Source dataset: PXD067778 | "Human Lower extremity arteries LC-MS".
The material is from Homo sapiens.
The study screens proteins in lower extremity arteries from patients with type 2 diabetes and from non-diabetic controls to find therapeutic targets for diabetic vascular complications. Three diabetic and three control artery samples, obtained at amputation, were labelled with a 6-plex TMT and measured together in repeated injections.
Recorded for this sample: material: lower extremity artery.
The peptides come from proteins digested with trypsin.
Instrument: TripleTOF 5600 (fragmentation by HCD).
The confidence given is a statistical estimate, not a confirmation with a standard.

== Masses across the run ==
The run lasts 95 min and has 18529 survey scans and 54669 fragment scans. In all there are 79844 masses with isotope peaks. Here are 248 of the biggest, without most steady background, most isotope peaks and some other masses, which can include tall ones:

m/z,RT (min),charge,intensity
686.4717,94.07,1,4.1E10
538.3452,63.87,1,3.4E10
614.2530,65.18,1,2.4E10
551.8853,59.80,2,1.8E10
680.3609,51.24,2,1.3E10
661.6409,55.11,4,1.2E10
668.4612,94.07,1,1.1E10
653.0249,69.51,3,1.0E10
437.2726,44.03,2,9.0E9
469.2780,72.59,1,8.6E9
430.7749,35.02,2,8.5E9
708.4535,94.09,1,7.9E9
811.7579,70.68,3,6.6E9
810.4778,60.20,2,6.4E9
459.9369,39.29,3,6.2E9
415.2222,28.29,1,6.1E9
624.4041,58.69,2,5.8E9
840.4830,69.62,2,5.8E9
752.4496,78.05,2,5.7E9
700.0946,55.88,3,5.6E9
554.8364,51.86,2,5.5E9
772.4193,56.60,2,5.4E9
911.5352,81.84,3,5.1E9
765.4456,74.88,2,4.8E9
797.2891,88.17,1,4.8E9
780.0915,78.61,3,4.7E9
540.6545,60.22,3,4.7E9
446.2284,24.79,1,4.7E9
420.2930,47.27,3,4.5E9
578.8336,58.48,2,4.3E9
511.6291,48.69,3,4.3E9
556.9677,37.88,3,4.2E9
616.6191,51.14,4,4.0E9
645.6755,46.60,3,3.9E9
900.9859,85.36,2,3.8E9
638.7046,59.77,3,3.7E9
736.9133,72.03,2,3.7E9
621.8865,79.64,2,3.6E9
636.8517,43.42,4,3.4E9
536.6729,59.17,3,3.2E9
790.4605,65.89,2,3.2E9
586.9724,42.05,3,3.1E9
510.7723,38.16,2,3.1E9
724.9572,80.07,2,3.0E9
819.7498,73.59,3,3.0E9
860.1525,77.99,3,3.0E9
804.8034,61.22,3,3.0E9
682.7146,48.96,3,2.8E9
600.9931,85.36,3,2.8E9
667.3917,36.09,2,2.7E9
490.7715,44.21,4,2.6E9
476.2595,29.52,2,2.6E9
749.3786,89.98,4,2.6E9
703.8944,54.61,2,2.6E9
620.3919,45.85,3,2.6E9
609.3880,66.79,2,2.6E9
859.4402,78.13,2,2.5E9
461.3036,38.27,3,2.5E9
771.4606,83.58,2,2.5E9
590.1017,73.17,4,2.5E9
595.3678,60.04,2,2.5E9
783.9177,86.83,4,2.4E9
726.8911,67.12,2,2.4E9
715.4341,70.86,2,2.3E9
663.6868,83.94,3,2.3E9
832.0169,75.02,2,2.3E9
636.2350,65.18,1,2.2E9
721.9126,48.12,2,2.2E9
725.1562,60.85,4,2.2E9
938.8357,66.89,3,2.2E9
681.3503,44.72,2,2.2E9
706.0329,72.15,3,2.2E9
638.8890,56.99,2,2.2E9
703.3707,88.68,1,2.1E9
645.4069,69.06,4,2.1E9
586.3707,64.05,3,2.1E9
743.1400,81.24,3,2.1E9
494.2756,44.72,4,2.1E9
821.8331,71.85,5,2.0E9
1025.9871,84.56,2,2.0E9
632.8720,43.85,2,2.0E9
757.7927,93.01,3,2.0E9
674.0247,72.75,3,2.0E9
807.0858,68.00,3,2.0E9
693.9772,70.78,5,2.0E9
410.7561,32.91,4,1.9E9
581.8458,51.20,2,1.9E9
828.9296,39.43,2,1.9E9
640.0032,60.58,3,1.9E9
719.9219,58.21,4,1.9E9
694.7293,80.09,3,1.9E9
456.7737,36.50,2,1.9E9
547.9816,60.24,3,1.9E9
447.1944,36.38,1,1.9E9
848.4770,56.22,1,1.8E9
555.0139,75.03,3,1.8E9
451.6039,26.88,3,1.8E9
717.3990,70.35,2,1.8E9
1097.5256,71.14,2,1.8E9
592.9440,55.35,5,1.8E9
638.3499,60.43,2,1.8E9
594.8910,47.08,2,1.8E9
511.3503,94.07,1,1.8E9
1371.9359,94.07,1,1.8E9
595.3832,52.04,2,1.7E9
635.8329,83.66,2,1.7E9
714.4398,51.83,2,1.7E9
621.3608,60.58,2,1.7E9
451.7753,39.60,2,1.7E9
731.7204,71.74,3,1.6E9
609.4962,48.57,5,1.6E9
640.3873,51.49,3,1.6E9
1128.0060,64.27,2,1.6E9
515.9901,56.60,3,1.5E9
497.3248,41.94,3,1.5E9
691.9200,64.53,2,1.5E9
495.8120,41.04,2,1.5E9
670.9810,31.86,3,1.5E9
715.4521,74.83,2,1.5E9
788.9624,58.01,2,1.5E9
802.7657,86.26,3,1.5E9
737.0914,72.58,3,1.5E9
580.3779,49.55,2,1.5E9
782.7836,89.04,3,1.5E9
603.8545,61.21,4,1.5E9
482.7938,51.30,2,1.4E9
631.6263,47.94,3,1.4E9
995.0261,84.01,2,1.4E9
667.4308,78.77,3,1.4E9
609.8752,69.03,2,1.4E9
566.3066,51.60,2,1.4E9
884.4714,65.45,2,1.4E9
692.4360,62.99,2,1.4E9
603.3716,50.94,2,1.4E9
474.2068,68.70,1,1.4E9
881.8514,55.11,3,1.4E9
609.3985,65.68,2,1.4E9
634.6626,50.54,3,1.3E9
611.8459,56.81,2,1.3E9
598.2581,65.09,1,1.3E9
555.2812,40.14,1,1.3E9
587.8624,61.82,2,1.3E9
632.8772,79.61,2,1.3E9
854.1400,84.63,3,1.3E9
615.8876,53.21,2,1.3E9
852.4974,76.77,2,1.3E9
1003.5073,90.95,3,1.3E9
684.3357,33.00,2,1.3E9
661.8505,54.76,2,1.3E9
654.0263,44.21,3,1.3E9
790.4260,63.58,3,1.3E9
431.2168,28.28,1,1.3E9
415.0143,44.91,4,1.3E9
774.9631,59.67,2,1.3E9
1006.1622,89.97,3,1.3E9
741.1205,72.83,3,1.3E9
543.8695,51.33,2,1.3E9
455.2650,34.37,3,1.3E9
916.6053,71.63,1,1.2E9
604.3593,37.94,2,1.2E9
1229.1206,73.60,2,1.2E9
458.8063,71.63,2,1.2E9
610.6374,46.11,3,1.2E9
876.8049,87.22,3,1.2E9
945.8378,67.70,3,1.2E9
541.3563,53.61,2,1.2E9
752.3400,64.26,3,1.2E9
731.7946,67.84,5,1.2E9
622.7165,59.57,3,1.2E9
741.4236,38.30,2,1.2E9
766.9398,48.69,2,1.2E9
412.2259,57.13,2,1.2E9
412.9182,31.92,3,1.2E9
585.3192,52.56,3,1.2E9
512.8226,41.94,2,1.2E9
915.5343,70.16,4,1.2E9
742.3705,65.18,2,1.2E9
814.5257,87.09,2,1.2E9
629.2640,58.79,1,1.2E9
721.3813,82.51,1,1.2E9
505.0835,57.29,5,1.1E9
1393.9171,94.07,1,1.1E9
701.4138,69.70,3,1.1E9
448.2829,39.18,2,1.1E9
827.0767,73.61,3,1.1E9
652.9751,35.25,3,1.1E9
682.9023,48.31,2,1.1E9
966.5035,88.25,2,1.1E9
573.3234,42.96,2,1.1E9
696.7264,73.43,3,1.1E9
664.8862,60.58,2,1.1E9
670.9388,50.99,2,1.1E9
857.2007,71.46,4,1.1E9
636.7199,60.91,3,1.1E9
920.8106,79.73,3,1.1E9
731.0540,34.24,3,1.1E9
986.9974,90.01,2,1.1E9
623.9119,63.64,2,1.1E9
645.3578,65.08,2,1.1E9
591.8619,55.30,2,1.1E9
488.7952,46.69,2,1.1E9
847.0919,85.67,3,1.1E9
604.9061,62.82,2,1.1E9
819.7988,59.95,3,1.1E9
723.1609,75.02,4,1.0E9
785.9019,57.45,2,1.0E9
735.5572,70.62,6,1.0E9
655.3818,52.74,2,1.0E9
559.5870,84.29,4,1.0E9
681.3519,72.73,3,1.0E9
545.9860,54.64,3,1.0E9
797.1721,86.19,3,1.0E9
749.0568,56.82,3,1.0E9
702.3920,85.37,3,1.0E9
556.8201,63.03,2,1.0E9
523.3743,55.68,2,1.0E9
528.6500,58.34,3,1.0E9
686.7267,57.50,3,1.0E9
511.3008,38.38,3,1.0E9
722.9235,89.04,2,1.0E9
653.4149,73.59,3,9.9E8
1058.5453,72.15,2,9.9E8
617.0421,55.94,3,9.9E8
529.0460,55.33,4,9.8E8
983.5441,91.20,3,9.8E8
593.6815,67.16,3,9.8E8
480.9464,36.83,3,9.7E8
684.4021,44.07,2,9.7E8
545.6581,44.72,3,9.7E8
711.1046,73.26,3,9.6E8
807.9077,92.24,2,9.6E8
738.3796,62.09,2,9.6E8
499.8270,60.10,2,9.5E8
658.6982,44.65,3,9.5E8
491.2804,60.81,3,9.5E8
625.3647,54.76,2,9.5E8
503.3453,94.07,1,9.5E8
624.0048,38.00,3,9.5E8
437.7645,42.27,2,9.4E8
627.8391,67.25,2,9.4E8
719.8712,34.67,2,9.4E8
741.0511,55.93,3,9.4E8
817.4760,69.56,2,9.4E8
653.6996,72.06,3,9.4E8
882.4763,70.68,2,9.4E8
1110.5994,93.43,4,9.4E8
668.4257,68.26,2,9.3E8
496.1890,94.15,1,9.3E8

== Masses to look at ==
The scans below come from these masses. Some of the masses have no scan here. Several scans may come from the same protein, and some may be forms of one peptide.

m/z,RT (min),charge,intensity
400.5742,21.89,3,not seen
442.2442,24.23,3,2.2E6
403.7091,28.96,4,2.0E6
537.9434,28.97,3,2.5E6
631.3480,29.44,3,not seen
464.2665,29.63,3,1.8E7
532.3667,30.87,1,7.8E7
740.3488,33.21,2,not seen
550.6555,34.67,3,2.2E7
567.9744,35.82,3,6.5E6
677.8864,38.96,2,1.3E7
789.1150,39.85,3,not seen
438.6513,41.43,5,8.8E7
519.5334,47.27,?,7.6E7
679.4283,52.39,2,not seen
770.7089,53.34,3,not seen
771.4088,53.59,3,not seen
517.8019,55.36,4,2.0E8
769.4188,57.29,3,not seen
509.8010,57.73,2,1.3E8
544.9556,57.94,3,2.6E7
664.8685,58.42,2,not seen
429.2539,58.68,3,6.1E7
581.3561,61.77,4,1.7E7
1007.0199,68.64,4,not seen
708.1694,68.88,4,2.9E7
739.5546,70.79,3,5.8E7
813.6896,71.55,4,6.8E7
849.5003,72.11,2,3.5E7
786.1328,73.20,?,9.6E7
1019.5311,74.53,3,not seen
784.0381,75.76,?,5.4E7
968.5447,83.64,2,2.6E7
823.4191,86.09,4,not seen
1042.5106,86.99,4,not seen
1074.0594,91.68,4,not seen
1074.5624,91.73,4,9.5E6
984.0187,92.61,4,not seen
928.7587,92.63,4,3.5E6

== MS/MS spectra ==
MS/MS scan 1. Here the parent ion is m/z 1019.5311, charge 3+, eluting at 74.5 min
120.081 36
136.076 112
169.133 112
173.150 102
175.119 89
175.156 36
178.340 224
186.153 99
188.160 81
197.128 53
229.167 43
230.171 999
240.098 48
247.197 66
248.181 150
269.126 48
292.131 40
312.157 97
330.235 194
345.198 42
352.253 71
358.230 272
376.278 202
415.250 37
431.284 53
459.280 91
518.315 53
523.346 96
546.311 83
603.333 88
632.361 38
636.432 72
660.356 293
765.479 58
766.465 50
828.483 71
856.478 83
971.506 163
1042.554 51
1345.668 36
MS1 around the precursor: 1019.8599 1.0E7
Ranking:
1. [TMT6plex]-QTSGGPVDASSEYQQELERELFK[TMT6plex]: 99%
Annotation: 120.081 imm(F), 136.076 imm(Y), 169.133 int(PV-28), 197.128 int(PV), 230.171 whole tag, 292.131 int(YQ), 312.157 int(PVD), 330.235 a1, 358.230 b1, 376.278 y1, 431.284 a2, 459.280 b2, 518.315 a3, 523.346 y2, 546.311 b3, 603.333 b4, 632.361 a5, 636.432 y3, 660.356 b5, 765.479 y4, 828.483 a7, 856.478 b7, 971.506 b8, 1042.554 b9

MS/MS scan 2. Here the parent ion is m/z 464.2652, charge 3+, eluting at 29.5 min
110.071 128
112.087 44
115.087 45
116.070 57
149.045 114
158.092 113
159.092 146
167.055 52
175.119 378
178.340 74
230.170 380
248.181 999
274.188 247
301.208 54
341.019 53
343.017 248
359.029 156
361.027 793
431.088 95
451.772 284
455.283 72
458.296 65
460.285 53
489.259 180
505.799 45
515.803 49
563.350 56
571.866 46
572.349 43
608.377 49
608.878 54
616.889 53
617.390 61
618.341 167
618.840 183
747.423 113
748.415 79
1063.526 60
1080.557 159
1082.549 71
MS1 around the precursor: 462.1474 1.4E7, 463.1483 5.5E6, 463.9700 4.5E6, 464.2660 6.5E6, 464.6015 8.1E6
Ranking:
1. [TMT6plex]-AK[TMT6plex]EDQWR: 95%
Annotation: 112.087 imm(R-17), 158.092 y1-17, 159.092 imm(W), 175.119 y1, 230.170 whole tag, 301.208 b1, 451.772 b4^2, 489.259 y3, 515.803 b5^2

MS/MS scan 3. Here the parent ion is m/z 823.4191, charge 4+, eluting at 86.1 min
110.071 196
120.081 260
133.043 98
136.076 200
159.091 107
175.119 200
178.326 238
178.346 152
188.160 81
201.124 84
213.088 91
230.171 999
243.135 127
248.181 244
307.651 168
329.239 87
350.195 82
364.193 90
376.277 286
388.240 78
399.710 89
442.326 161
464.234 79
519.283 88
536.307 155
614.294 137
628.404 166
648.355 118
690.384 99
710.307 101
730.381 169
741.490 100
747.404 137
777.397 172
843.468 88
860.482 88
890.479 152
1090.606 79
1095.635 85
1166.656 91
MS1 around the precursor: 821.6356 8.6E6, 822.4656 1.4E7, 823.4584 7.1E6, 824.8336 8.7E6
Ranking:
1. [TMT6plex]-VLWLADC[Carbamidomethyl]DVSDSSC[Carbamidomethyl]SSLAATLLANHSLR: 90%
Annotation: 110.071 imm(H), 133.043 imm(C(cam)), 159.091 imm(W), 175.119 y1, 230.171 whole tag, 329.239 b1, 442.326 b2, 628.404 b3, 741.490 b4, 1095.635 y10, 1166.656 y11

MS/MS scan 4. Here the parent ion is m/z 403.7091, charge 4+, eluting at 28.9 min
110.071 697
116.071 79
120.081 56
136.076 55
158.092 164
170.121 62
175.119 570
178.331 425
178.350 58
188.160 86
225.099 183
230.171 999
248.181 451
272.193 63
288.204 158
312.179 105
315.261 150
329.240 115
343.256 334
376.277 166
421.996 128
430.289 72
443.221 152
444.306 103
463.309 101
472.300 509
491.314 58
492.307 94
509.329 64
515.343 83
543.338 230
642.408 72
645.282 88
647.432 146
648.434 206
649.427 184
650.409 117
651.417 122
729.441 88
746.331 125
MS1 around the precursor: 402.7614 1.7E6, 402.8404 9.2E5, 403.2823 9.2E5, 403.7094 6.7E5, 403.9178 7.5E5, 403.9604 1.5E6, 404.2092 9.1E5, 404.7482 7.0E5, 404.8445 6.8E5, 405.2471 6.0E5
Ranking:
1. [TMT6plex]-LEAVSHTSDMHR: 99%
Annotation: 110.071 imm(H), 158.092 y1-17, 175.119 y1, 225.099 int(SH), 230.171 whole tag, 312.179 y2, 315.261 a1, 343.256 b1, 443.221 y3, 444.306 a2, 472.300 b2, 515.343 a3, 543.338 b3, 642.408 b4, 645.282 y5, 729.441 b5, 746.331 y6

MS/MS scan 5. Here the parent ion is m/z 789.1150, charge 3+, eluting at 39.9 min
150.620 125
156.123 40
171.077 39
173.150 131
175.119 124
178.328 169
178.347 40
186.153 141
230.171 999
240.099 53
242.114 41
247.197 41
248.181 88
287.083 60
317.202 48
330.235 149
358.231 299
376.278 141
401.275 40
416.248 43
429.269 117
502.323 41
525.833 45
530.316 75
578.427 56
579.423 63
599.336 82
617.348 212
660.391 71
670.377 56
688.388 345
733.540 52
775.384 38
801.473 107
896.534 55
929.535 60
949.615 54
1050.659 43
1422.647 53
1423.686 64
Ranking:
1. [TMT6plex]-QATSALQQEETSEK[TMT6plex]K[TMT6plex]: 99%
Annotation: 230.171 whole tag, 330.235 a1, 358.231 b1, 376.278 y1, 401.275 a2, 429.269 b2, 502.323 a3, 525.833 y5^2, 530.316 b3, 599.336 b4-18, 617.348 b4, 660.391 a5, 670.377 b5-18, 688.388 b5, 733.540 y2, 801.473 b6, 929.535 b7, 949.615 y4, 1050.659 y5

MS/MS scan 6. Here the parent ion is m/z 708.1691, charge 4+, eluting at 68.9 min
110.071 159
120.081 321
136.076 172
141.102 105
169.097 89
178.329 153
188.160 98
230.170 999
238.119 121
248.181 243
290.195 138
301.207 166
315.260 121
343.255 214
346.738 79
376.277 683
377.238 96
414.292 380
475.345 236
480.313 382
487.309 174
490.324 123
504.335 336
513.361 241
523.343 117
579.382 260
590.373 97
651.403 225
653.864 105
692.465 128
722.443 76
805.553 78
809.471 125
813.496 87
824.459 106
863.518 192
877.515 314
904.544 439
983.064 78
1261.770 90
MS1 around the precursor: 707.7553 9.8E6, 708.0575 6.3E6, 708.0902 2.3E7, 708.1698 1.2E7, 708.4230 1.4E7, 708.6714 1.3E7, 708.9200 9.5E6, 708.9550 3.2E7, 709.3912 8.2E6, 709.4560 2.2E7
Ranking:
1. [TMT6plex]-LHVLLFK[TMT6plex]EEGEVPASAFQK[TMT6plex]: 99%
Annotation: 110.071 imm(H), 120.081 imm(F), 141.102 int(PA-28), 169.097 int(PA), 230.170 whole tag, 290.195 b3^2, 315.260 a1, 343.255 b1, 346.738 b4^2, 376.277 y1, 480.313 b2, 487.309 y2-17, 504.335 y2, 579.382 b3, 651.403 y3, 692.465 b4, 722.443 y4, 805.553 b5, 809.471 y5, 877.515 b11^2

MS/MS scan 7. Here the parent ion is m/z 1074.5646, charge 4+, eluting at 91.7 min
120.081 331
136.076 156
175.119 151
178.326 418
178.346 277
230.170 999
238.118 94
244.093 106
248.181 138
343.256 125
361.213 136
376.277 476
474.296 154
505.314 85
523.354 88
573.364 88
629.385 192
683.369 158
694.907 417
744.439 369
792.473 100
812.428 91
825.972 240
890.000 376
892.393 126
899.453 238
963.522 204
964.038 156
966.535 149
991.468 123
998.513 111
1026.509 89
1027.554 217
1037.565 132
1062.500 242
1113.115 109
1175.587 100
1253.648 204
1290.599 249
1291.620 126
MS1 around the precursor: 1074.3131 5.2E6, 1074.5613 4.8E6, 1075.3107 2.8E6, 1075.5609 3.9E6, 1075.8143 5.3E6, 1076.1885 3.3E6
Ranking:
1. [TMT6plex]-ISNLK[TMT6plex]ENMVYQFQVAAMNMAGLGAPSAVSEC[Carbamidomethyl]FK[TMT6plex] via the M+2 peak: 85%
Annotation: 120.081 imm(F), 136.076 imm(Y), 230.170 whole tag, 244.093 int(EN), 343.256 b1, 376.277 y1, 523.354 y2, 629.385 b7^2, 683.369 y3, 694.907 b8^2, 744.439 b9^2, 812.428 y4, 825.972 b10^2, 890.000 b11^2, 899.453 y5, 963.522 b12^2, 991.468 y17-17^2, 998.513 y6, 1026.509 y18-18^2, 1027.554 b13^2, 1062.500 y19-17^2, 1175.587 y21-18^2, 1253.648 y9

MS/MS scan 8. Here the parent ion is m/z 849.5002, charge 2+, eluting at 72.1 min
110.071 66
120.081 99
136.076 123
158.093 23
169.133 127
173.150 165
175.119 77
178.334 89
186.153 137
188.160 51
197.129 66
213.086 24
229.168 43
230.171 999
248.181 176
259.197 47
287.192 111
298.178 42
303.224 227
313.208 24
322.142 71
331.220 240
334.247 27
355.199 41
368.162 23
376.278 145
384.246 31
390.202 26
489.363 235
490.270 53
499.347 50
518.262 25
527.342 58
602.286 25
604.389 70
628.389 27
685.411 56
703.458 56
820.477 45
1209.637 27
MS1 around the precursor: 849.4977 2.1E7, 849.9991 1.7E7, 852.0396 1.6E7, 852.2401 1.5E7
Ranking:
1. [TMT6plex]-TPVTGYFVDLK[TMT6plex]: 99%
Annotation: 120.081 imm(F), 136.076 imm(Y), 230.171 whole tag, 298.178 int(PVT), 303.224 a1, 322.142 int(TGY), 331.220 b1, 355.199 int(PVTG), 368.162 int(GYF), 376.278 y1, 489.363 y2, 499.347 a3, 518.262 int(PVTGY), 527.342 b3, 604.389 y3, 628.389 b4, 685.411 b5, 703.458 y4, 1209.637 b9

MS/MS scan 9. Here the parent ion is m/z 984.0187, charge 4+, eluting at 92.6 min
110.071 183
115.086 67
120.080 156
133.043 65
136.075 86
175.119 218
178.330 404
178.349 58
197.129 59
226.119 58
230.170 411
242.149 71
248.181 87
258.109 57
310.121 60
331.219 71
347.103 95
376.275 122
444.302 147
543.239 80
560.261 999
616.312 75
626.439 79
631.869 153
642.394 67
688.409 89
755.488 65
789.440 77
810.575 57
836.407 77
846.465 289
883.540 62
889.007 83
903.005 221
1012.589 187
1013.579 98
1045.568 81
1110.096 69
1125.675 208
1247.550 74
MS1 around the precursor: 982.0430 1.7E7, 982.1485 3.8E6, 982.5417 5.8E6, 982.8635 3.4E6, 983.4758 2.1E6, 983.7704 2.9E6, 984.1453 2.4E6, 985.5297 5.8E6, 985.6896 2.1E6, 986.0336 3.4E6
Ranking:
1. [TMT6plex]-TLPTLQELHLSDNLLGDAGLQLLC[Carbamidomethyl]EGLLDPQC[Carbamidomethyl]R via the M+1 peak: 95%
Annotation: 110.071 imm(H), 133.043 imm(C(cam)), 175.119 y1, 226.119 int(PQ), 230.170 whole tag, 242.149 int(LQ), 258.109 int(QE), 331.219 b1, 347.103 int(C[Carbamidomethyl]EG), 444.302 b2, 543.239 y4-17, 560.261 y4, 631.869 b9^2, 642.394 b4, 688.409 b10^2, 755.488 b5, 789.440 b12^2, 846.465 b13^2, 883.540 b6, 903.005 b14^2, 1012.589 b7, 1045.568 b17^2, 1125.675 b8, 1247.550 y10

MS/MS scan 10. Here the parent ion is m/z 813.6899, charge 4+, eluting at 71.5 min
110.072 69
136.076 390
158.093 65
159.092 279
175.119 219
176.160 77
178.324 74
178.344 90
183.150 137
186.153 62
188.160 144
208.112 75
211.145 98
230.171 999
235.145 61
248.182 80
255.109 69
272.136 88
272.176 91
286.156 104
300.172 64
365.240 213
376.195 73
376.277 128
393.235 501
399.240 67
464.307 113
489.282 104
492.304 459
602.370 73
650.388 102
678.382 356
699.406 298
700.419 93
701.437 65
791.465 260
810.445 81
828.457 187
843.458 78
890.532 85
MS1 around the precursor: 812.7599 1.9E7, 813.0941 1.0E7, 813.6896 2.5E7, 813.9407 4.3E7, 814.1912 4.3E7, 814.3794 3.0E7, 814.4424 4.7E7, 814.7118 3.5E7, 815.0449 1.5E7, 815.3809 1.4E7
Ranking:
1. [TMT6plex]-YVWLVYEQDRPLK[TMT6plex]C[Carbamidomethyl]DEPILSNR: 99%
Annotation: 136.076 imm(Y), 158.093 y1-17, 159.092 imm(W), 175.119 y1, 183.150 int(PL-28), 211.145 int(PL), 230.171 whole tag, 272.136 y2-17, 272.176 int(WL-28), 286.156 int(VW), 300.172 int(WL), 365.240 a1, 376.195 y3, 393.235 b1, 399.240 int(VWL), 464.307 a2, 489.282 y4, 492.304 b2, 602.370 y5, 650.388 a3, 678.382 b3, 699.406 y6, 791.465 b4, 810.445 y7-18, 828.457 y7, 843.458 int(PLK[TMT6plex]C[Carbamidomethyl]D), 890.532 b5

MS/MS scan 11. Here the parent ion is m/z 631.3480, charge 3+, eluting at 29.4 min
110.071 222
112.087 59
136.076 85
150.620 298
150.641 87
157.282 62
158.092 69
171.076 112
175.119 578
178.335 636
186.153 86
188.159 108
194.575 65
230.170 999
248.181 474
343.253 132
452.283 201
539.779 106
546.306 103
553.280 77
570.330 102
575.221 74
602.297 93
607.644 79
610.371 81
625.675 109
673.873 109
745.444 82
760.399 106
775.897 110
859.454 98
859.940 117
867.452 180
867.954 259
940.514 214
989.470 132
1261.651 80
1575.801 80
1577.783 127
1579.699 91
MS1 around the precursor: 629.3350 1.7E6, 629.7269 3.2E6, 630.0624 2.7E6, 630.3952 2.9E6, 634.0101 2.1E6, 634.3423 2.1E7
Ranking:
1. [TMT6plex]-LSSDQNDK[TMT6plex]AASAAR: 90%
Annotation: 112.087 imm(R-17), 158.092 y1-17, 175.119 y1, 230.170 whole tag, 343.253 b1, 452.283 y7^2, 546.306 y6, 625.675 precursor-17^3, 673.873 b8^2, 760.399 b5, 859.454 b13^2, 989.470 b7

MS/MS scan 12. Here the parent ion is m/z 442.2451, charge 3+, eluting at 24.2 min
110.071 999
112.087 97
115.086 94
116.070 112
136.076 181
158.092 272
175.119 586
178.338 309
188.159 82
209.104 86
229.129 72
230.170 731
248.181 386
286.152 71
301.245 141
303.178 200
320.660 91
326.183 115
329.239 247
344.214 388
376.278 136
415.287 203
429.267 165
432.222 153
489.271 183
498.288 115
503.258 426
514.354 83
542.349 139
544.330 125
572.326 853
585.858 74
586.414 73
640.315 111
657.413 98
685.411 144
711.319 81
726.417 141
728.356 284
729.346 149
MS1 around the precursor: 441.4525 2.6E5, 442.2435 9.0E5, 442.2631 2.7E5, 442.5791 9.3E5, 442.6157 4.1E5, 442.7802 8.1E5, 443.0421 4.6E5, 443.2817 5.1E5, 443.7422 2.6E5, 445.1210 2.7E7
Ranking:
1. [TMT6plex]-NVEIHAEGAR: 99%
Annotation: 110.071 imm(H), 112.087 imm(R-17), 158.092 y1-17, 175.119 y1, 209.104 int(HA), 229.129 y2-17, 230.170 whole tag, 286.152 y3-17, 303.178 y3, 320.660 y6^2, 344.214 b1, 415.287 a2, 432.222 y4, 503.258 y5, 544.330 a3, 572.326 b3, 640.315 y6, 657.413 a4, 685.411 b4

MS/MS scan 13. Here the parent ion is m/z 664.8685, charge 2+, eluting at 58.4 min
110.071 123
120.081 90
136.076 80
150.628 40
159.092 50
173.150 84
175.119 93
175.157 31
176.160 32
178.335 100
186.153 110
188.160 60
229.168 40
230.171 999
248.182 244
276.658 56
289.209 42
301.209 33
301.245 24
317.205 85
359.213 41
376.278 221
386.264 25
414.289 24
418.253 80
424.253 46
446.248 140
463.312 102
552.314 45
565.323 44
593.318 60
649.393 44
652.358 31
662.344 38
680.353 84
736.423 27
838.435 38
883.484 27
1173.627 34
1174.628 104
Ranking:
1. [TMT6plex]-SEFSWSK[TMT6plex]: 99%
Annotation: 120.081 imm(F), 159.092 imm(W), 230.171 whole tag, 289.209 a1, 317.205 b1, 376.278 y1, 418.253 a2, 446.248 b2, 463.312 y2, 565.323 a3, 593.318 b3, 649.393 y3, 652.358 a4, 662.344 b4-18, 680.353 b4, 736.423 y4, 883.484 y5

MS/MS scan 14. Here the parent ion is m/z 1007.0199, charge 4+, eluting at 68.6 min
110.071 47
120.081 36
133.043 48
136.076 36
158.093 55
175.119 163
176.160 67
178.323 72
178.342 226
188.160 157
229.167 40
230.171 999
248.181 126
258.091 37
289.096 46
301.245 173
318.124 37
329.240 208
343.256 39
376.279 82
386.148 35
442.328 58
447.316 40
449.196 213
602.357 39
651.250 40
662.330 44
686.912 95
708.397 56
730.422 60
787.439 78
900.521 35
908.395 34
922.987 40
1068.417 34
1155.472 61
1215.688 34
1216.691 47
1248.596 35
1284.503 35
Ranking:
1. [TMT6plex]-VLC[Carbamidomethyl]QGLK[TMT6plex]DSPC[Carbamidomethyl]QLEALK[TMT6plex]LESC[Carbamidomethyl]GVTSDNC[Carbamidomethyl]R: 99%
Annotation: 133.043 imm(C(cam)), 158.093 y1-17, 175.119 y1, 230.171 whole tag, 301.245 a1, 318.124 y2-17, 329.240 b1, 442.328 b2, 449.196 y3, 602.357 b3, 651.250 y5, 686.912 b8^2, 730.422 b4, 787.439 b5, 900.521 b6, 908.395 y8, 922.987 b12^2, 1068.417 y9, 1155.472 y10, 1284.503 y11

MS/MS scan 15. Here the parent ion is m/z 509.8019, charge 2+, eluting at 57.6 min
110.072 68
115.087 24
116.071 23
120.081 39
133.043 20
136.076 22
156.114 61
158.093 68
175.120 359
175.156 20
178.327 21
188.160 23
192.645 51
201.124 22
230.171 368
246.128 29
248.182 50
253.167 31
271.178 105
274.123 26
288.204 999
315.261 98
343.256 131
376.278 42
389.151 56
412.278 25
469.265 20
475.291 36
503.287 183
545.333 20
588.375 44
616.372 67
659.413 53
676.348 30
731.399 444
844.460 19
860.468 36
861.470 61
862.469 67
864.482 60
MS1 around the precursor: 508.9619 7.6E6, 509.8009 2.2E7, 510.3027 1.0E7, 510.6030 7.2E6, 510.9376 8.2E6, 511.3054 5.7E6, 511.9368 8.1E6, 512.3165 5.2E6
Ranking:
1. [TMT6plex]-MAALDLR: 90%
Annotation: 158.093 y1-17, 175.120 y1, 230.171 whole tag, 271.178 y2-17, 288.204 y2, 475.291 a3, 503.287 b3, 588.375 a4, 616.372 b4, 731.399 b5

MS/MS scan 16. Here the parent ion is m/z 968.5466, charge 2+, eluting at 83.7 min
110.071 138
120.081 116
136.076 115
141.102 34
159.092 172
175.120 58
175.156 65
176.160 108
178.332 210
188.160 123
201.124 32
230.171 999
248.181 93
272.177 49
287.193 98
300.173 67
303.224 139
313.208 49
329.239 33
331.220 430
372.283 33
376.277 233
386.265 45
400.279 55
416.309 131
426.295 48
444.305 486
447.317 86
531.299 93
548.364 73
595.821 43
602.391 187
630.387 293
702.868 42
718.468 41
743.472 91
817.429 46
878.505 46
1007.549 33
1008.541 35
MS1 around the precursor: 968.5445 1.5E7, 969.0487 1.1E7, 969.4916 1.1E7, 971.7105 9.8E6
Ranking:
1. [TMT6plex]-TLWIWEC[Carbamidomethyl]GITAK[TMT6plex]: 99%
Annotation: 159.092 imm(W), 230.171 whole tag, 272.177 int(LW-28), 300.173 int(LW), 303.224 a1, 331.220 b1, 376.277 y1, 416.309 a2, 426.295 b2-18, 444.305 b2, 447.317 y2, 548.364 y3, 602.391 a3, 630.387 b3, 718.468 y5, 743.472 b4, 878.505 y6, 1007.549 y7

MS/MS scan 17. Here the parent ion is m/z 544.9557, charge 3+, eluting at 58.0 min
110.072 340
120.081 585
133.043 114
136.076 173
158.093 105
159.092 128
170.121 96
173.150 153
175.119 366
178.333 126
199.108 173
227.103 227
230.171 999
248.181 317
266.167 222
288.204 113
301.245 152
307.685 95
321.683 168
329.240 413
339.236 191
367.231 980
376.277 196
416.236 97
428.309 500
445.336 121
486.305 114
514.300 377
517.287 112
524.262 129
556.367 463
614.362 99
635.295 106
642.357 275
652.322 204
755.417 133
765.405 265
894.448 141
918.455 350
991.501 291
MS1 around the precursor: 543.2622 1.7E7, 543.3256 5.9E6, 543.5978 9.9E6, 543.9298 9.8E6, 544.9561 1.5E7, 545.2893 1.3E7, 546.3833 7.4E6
Ranking:
1. [TMT6plex]-HFQPEIQWYR: 99%
Annotation: 110.072 imm(H), 120.081 imm(F), 136.076 imm(Y), 158.093 y1-17, 159.092 imm(W), 175.119 y1, 199.108 int(PE-28), 227.103 int(PE), 230.171 whole tag, 321.683 b3^2, 339.236 a1, 367.231 b1, 486.305 a2, 514.300 b2, 524.262 y3, 614.362 a3, 635.295 y4-17, 642.357 b3, 652.322 y4, 765.405 y5, 894.448 y6, 991.501 y7

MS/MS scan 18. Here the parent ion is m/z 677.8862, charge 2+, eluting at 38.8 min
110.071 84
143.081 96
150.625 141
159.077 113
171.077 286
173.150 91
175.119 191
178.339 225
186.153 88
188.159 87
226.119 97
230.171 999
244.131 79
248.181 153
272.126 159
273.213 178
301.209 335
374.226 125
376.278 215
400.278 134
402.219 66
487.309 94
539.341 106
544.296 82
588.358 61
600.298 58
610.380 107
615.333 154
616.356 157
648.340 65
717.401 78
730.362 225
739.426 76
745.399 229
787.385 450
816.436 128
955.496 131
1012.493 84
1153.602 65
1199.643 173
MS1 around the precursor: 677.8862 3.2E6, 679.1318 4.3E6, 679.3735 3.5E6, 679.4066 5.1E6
Ranking:
1. [TMT6plex]-AVSEEAYK[TMT6plex]: 99%
Annotation: 230.171 whole tag, 273.213 a1, 301.209 b1, 376.278 y1, 400.278 b2, 487.309 b3, 539.341 y2, 588.358 a4, 610.380 y3, 616.356 b4, 717.401 a5, 739.426 y4, 745.399 b5, 816.436 b6, 955.496 y6

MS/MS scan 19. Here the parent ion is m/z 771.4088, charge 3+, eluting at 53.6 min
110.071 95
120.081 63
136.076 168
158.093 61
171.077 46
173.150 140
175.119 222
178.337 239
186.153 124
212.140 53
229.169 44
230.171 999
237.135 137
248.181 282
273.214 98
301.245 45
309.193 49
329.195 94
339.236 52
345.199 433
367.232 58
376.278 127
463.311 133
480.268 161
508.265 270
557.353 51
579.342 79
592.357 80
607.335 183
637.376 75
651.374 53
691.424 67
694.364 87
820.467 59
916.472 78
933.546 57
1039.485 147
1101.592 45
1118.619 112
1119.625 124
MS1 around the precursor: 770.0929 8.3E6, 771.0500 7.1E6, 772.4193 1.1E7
Ranking:
1. [TMT6plex]-DYVSTEDSPRLEVESK[TMT6plex]: 99%
Annotation: 136.076 imm(Y), 230.171 whole tag, 345.199 b1, 376.278 y1, 463.311 y2, 480.268 a2, 508.265 b2, 579.342 a3, 592.357 y3, 607.335 b3, 637.376 y9^2, 691.424 y4, 694.364 b4, 820.467 y5, 933.546 y6, 1039.485 b7

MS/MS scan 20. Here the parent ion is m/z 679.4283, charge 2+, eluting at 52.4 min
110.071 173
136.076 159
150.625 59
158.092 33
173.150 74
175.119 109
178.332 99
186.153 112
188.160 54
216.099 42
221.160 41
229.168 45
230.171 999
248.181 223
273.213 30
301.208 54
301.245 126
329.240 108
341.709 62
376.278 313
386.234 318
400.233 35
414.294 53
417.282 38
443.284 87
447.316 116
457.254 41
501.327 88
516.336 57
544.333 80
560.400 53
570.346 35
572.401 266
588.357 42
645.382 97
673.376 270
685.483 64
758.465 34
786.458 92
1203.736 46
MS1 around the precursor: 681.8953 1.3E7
Ranking:
1. [TMT6plex]-VNTELPVK[TMT6plex]: 99%
Annotation: 230.171 whole tag, 301.245 a1, 329.240 b1, 376.278 y1, 443.284 b2, 516.336 a3, 544.333 b3, 572.401 y3, 645.382 a4, 673.376 b4, 685.483 y4, 758.465 a5, 786.458 b5

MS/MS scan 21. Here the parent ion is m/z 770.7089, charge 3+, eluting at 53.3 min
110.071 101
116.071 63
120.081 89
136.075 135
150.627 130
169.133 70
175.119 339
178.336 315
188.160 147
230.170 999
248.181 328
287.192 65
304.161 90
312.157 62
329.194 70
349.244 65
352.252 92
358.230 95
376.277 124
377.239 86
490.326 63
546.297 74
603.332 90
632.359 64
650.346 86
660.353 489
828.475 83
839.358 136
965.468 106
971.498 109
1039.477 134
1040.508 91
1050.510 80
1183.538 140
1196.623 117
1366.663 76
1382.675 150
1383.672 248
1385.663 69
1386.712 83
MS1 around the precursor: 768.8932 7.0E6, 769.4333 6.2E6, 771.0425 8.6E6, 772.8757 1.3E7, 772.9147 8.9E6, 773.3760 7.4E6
Against scan 1, the neutral mass is about 746.47 Da lighter. Shared peaks include scan 1's b1, b4, b5 and b8.
Ranking:
1. [TMT6plex]-QTSGGPVDASSEYQQELER: 90%
Annotation: 136.075 imm(Y), 175.119 y1, 230.170 whole tag, 304.161 y2, 312.157 int(PVD), 358.230 b1, 546.297 y4, 603.332 b4, 632.359 a5, 660.353 b5, 965.468 y7, 971.498 b8

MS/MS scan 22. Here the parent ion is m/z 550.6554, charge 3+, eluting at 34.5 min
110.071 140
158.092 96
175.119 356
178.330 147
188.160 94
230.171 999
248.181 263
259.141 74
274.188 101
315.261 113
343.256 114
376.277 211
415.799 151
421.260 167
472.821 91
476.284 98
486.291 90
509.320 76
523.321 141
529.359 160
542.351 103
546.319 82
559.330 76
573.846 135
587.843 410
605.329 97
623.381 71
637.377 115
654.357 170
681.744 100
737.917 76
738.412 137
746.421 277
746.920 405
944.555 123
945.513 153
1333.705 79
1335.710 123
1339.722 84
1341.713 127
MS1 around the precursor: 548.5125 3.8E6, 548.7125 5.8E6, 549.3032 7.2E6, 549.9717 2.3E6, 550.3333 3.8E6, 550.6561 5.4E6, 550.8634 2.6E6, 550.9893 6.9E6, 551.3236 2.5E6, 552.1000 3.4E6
Ranking:
1. [TMT6plex]-ISEK[TMT6plex]EEVTTR: 99%
Annotation: 158.092 y1-17, 175.119 y1, 230.171 whole tag, 259.141 y2-17, 315.261 a1, 343.256 b1, 476.284 y4, 523.321 b5^2, 546.319 y7^2, 559.330 b3, 587.843 b6^2, 605.329 y5, 637.377 b7^2, 654.357 y9^2

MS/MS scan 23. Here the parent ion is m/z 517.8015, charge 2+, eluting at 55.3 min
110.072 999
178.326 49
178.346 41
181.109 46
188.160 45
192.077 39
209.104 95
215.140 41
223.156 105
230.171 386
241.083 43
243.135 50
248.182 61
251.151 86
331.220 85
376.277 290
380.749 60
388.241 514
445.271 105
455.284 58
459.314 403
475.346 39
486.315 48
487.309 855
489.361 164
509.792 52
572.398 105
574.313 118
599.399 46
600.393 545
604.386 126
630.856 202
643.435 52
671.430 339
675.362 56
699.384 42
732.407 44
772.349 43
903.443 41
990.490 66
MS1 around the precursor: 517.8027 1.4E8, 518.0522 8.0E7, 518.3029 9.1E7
Ranking: no confident match

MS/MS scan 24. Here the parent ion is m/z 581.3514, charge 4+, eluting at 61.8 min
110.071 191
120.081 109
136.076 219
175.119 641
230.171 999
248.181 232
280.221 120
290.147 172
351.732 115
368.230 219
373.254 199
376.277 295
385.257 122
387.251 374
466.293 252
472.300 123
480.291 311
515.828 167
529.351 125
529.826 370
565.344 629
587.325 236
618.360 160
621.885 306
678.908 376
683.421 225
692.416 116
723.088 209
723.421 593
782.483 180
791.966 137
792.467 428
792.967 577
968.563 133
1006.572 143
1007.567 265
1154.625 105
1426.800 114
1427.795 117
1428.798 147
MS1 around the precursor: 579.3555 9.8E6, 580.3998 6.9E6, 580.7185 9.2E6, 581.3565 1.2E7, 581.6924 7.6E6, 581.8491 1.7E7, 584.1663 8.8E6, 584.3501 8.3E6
Ranking:
1. [TMT6plex]-K[TMT6plex]DAGIYEVILK[TMT6plex]DDR: 90%
Annotation: 136.076 imm(Y), 175.119 y1, 230.171 whole tag, 290.147 y2, 351.732 b2^2, 387.251 b3^2, 472.300 b5^2, 618.360 b7^2

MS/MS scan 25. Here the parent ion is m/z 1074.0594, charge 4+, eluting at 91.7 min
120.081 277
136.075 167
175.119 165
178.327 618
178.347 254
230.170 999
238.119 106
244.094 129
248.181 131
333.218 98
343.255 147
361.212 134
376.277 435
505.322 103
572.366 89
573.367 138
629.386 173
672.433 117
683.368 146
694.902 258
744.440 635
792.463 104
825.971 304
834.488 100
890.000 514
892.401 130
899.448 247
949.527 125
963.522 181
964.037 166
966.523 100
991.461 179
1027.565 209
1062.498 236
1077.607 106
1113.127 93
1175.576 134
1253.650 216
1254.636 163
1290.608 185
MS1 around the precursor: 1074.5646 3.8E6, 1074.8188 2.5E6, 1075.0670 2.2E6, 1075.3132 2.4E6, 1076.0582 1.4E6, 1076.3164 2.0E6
Ranking:
1. [TMT6plex]-ISNLK[TMT6plex]ENMVYQFQVAAMNMAGLGAPSAVSEC[Carbamidomethyl]FK[TMT6plex]: 90%
Annotation: 120.081 imm(F), 136.075 imm(Y), 230.170 whole tag, 244.094 int(EN), 343.255 b1, 376.277 y1, 572.366 b6^2, 629.386 b7^2, 683.368 y3, 694.902 b8^2, 744.440 b9^2, 825.971 b10^2, 890.000 b11^2, 899.448 y5, 963.522 b12^2, 991.461 y17-17^2, 1027.565 b13^2, 1062.498 y19-17^2, 1175.576 y21-18^2, 1253.650 y9

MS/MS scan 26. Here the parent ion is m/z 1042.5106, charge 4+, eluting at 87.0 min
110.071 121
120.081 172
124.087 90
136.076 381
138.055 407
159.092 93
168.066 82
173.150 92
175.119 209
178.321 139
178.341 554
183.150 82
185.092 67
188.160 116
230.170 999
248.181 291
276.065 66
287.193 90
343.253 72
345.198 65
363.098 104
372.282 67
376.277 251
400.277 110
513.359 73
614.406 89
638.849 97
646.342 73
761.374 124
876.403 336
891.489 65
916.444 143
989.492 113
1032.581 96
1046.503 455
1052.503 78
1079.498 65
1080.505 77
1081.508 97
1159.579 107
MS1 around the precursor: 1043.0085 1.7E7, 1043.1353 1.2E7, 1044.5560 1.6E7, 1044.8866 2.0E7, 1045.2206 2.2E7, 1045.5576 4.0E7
Ranking:
1. [TMT6plex]-DLGMDDLGIYSC[Carbamidomethyl]DVTDTDGIASSYLIDEEELK[TMT6plex]R: 90%
Annotation: 136.076 imm(Y), 175.119 y1, 230.170 whole tag, 345.198 b1, 363.098 int(SC[Carbamidomethyl]D), 646.342 b4, 761.374 b5, 876.403 b6, 891.489 y13^2, 989.492 b7, 1032.581 y6, 1046.503 b8, 1159.579 b9

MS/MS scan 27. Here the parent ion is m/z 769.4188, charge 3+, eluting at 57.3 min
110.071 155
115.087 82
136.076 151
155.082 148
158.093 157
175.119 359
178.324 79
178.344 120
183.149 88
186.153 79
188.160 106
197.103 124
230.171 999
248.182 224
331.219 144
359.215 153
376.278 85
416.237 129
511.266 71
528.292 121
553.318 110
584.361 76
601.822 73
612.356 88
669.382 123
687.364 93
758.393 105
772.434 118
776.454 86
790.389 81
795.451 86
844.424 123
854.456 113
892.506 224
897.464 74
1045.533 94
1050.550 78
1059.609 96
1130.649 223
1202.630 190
Ranking:
1. [TMT6plex]-GEPIRQGHFIVWEGAPGAR: 65%
Annotation: 110.071 imm(H), 158.093 y1-17, 175.119 y1, 230.171 whole tag, 416.237 b2, 511.266 y6-17, 528.292 y6, 601.822 y11^2, 892.506 b6-18, 897.464 y16^2, 1202.630 y11

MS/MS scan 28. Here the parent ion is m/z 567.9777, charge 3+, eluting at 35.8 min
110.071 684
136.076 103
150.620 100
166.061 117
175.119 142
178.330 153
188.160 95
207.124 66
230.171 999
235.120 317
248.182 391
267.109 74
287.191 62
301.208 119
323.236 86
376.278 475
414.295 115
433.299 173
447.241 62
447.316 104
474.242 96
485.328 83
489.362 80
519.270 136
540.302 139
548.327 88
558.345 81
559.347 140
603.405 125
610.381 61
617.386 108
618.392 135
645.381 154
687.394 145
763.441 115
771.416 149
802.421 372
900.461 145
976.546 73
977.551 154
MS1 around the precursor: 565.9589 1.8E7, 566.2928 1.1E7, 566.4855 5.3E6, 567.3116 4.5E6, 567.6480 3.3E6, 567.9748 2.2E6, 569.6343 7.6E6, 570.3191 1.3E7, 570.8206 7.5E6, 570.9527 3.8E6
Ranking:
1. [TMT6plex]-ALASDDHC[Carbamidomethyl]NLK[TMT6plex]: 90%
Annotation: 110.071 imm(H), 230.171 whole tag, 301.208 b1, 376.278 y1, 414.295 b2, 485.328 b3, 489.362 y2, 603.405 y3, 687.394 b5, 763.441 y4, 802.421 b6

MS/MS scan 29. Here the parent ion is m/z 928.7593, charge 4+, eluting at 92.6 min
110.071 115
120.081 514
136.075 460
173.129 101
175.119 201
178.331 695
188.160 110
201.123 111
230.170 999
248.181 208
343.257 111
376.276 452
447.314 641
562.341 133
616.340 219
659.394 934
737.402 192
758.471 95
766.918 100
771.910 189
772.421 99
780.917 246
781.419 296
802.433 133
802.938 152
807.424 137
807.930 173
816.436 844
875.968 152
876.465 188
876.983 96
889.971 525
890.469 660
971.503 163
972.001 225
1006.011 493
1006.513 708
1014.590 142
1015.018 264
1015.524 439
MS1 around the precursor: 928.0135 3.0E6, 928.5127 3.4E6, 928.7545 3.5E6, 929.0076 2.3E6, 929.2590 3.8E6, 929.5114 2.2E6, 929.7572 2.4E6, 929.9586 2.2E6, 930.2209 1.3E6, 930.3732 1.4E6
Ranking:
1. [TMT6plex]-ASLDRPFTNLESAFYSIVGLSSLGAQVPDAK[TMT6plex]: 90%
Annotation: 120.081 imm(F), 136.075 imm(Y), 173.129 int(SL-28), 201.123 int(SL), 230.170 whole tag, 376.276 y1, 447.314 y2, 562.341 y3, 659.394 y4, 737.402 b11^2, 771.910 b12-18^2, 780.917 b12^2, 781.419 b12^2 isotope, 807.424 b13-18^2, 807.930 b13-17^2, 816.436 b13^2, 889.971 b14^2, 890.469 b14^2 isotope, 971.503 b15^2, 972.001 b15^2 isotope, 1006.011 b16-18^2, 1006.513 b16-17^2, 1014.590 y8, 1015.018 b16^2, 1015.524 b16^2 isotope

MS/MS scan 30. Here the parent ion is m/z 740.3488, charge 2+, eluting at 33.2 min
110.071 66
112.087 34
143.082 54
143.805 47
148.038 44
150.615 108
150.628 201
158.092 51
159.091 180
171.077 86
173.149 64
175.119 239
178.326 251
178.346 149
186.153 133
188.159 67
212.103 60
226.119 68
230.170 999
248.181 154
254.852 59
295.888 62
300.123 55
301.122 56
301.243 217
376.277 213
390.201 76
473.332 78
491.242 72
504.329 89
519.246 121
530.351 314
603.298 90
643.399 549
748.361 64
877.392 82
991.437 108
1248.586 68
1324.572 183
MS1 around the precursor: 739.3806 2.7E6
Ranking:
1. [TMT6plex]-C[Carbamidomethyl]EAGTENWQR: 99%
Annotation: 112.087 imm(R-17), 158.092 y1-17, 159.091 imm(W), 175.119 y1, 230.170 whole tag, 390.201 b1, 519.246 b2, 603.298 y4, 877.392 b6, 991.437 b7

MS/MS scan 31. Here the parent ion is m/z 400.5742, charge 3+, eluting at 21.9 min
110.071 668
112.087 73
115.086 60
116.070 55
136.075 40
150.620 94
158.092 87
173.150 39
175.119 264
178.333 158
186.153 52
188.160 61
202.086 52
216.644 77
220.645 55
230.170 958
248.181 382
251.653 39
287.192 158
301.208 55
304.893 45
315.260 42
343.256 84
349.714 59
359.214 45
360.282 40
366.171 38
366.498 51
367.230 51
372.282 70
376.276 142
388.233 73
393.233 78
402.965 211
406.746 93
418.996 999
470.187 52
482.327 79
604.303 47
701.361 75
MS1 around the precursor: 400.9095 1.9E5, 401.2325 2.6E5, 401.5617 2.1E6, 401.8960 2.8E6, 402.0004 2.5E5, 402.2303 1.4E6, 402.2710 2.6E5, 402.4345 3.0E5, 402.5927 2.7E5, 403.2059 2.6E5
Ranking:
1. [TMT6plex]-LRPTDNVR: 90%
Annotation: 112.087 imm(R-17), 158.092 y1-17, 175.119 y1, 230.170 whole tag, 315.260 a1, 343.256 b1, 388.233 y3, 406.746 b5^2, 482.327 b2-17, 604.303 y5, 701.361 y6

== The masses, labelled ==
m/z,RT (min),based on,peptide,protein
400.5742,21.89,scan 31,[TMT6plex]-LRPTDNVR,a variant or close relative of OBSCN
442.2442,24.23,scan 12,[TMT6plex]-NVEIHAEGAR,OBSCN
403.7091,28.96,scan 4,[TMT6plex]-LEAVSHTSDMHR,CAP1
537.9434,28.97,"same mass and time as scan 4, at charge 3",[TMT6plex]-LEAVSHTSDMHR,CAP1
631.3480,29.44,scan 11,[TMT6plex]-LSSDQNDK[TMT6plex]AASAAR,LMNB2
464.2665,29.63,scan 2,[TMT6plex]-AK[TMT6plex]EDQWR,MYOM1
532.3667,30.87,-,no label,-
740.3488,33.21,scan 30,[TMT6plex]-C[Carbamidomethyl]EAGTENWQR,MYOM1
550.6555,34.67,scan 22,[TMT6plex]-ISEK[TMT6plex]EEVTTR,LMNB2
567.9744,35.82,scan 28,[TMT6plex]-ALASDDHC[Carbamidomethyl]NLK[TMT6plex],MYOM1
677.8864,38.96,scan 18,[TMT6plex]-AVSEEAYK[TMT6plex],MYOM1
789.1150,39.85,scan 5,[TMT6plex]-QATSALQQEETSEK[TMT6plex]K[TMT6plex],MYOM1
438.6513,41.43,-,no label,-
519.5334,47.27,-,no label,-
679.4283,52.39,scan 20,[TMT6plex]-VNTELPVK[TMT6plex],MYOM1
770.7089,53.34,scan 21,[TMT6plex]-QTSGGPVDASSEYQQELER,ATP5PF
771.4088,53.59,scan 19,[TMT6plex]-DYVSTEDSPRLEVESK[TMT6plex],MYOM1
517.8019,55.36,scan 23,no label,-
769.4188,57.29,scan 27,[TMT6plex]-GEPIRQGHFIVWEGAPGAR (uncertain),"OBSCN, if the peptide is right"
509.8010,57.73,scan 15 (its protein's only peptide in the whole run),[TMT6plex]-MAALDLR,VMA22 (rests on one peptide)
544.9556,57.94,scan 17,[TMT6plex]-HFQPEIQWYR,MYOM1
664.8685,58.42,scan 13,[TMT6plex]-SEFSWSK[TMT6plex],MYOM1
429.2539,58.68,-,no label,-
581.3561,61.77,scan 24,[TMT6plex]-K[TMT6plex]DAGIYEVILK[TMT6plex]DDR,MYOM1
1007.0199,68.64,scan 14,[TMT6plex]-VLC[Carbamidomethyl]QGLK[TMT6plex]DSPC[Carbamidomethyl]QLEALK[TMT6plex]LESC[Carbamidomethyl]GVTSDNC[Carbamidomethyl]R,RNH1
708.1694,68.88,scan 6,[TMT6plex]-LHVLLFK[TMT6plex]EEGEVPASAFQK[TMT6plex],CAVIN3
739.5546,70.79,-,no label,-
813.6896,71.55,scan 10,[TMT6plex]-YVWLVYEQDRPLK[TMT6plex]C[Carbamidomethyl]DEPILSNR,PEBP1
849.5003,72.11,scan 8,[TMT6plex]-TPVTGYFVDLK[TMT6plex],MYOM1
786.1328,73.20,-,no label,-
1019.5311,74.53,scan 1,[TMT6plex]-QTSGGPVDASSEYQQELERELFK[TMT6plex],ATP5PF
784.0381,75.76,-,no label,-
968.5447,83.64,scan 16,[TMT6plex]-TLWIWEC[Carbamidomethyl]GITAK[TMT6plex],RNH1
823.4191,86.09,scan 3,[TMT6plex]-VLWLADC[Carbamidomethyl]DVSDSSC[Carbamidomethyl]SSLAATLLANHSLR,RNH1
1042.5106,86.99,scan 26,[TMT6plex]-DLGMDDLGIYSC[Carbamidomethyl]DVTDTDGIASSYLIDEEELK[TMT6plex]R,MYOM1
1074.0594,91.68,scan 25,[TMT6plex]-ISNLK[TMT6plex]ENMVYQFQVAAMNMAGLGAPSAVSEC[Carbamidomethyl]FK[TMT6plex],MYOM1
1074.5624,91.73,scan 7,[TMT6plex]-ISNLK[TMT6plex]ENMVYQFQVAAMNMAGLGAPSAVSEC[Carbamidomethyl]FK[TMT6plex] via the M+2 peak,MYOM1
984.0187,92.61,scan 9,[TMT6plex]-TLPTLQELHLSDNLLGDAGLQLLC[Carbamidomethyl]EGLLDPQC[Carbamidomethyl]R via the M+1 peak,RNH1
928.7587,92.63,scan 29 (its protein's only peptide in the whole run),[TMT6plex]-ASLDRPFTNLESAFYSIVGLSSLGAQVPDAK[TMT6plex],RPN2 (rests on one peptide)

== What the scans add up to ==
- Scans 1 and 21: 2 peptides of ATP synthase peripheral stalk subunit F6, mitochondrial (ATP5PF, P18859). These scans cover residues 55-77 of its 108 residues.
- Scans 2, 5, 7, 8, 13, 17, 18, 19, 20, 24, 25, 26, 28 and 30: 13 peptides of Myomesin-1 (MYOM1, P52179). These scans cover residues 225-239, 436-445, 676-693, 990-1030, 1068-1078, 1082-1088, 1167-1189, 1199-1231, 1421-1434 and 1612-1622 of its 1685 residues.
- Scans 3, 9, 14 and 16: 4 peptides of Ribonuclease inhibitor (RNH1, P13489). These scans cover residues 111-143, 189-217, 260-271 and 374-401 of its 461 residues.
- Scans 11 and 22: 2 peptides of Lamin-B2 (LMNB2, Q03252). These scans cover residues 78-87 and 291-304 of its 620 residues.
- Scans 12 and 31: 2 peptides of Obscurin (OBSCN, Q5VST9) or of its close relatives. Scan 27 may belong here too.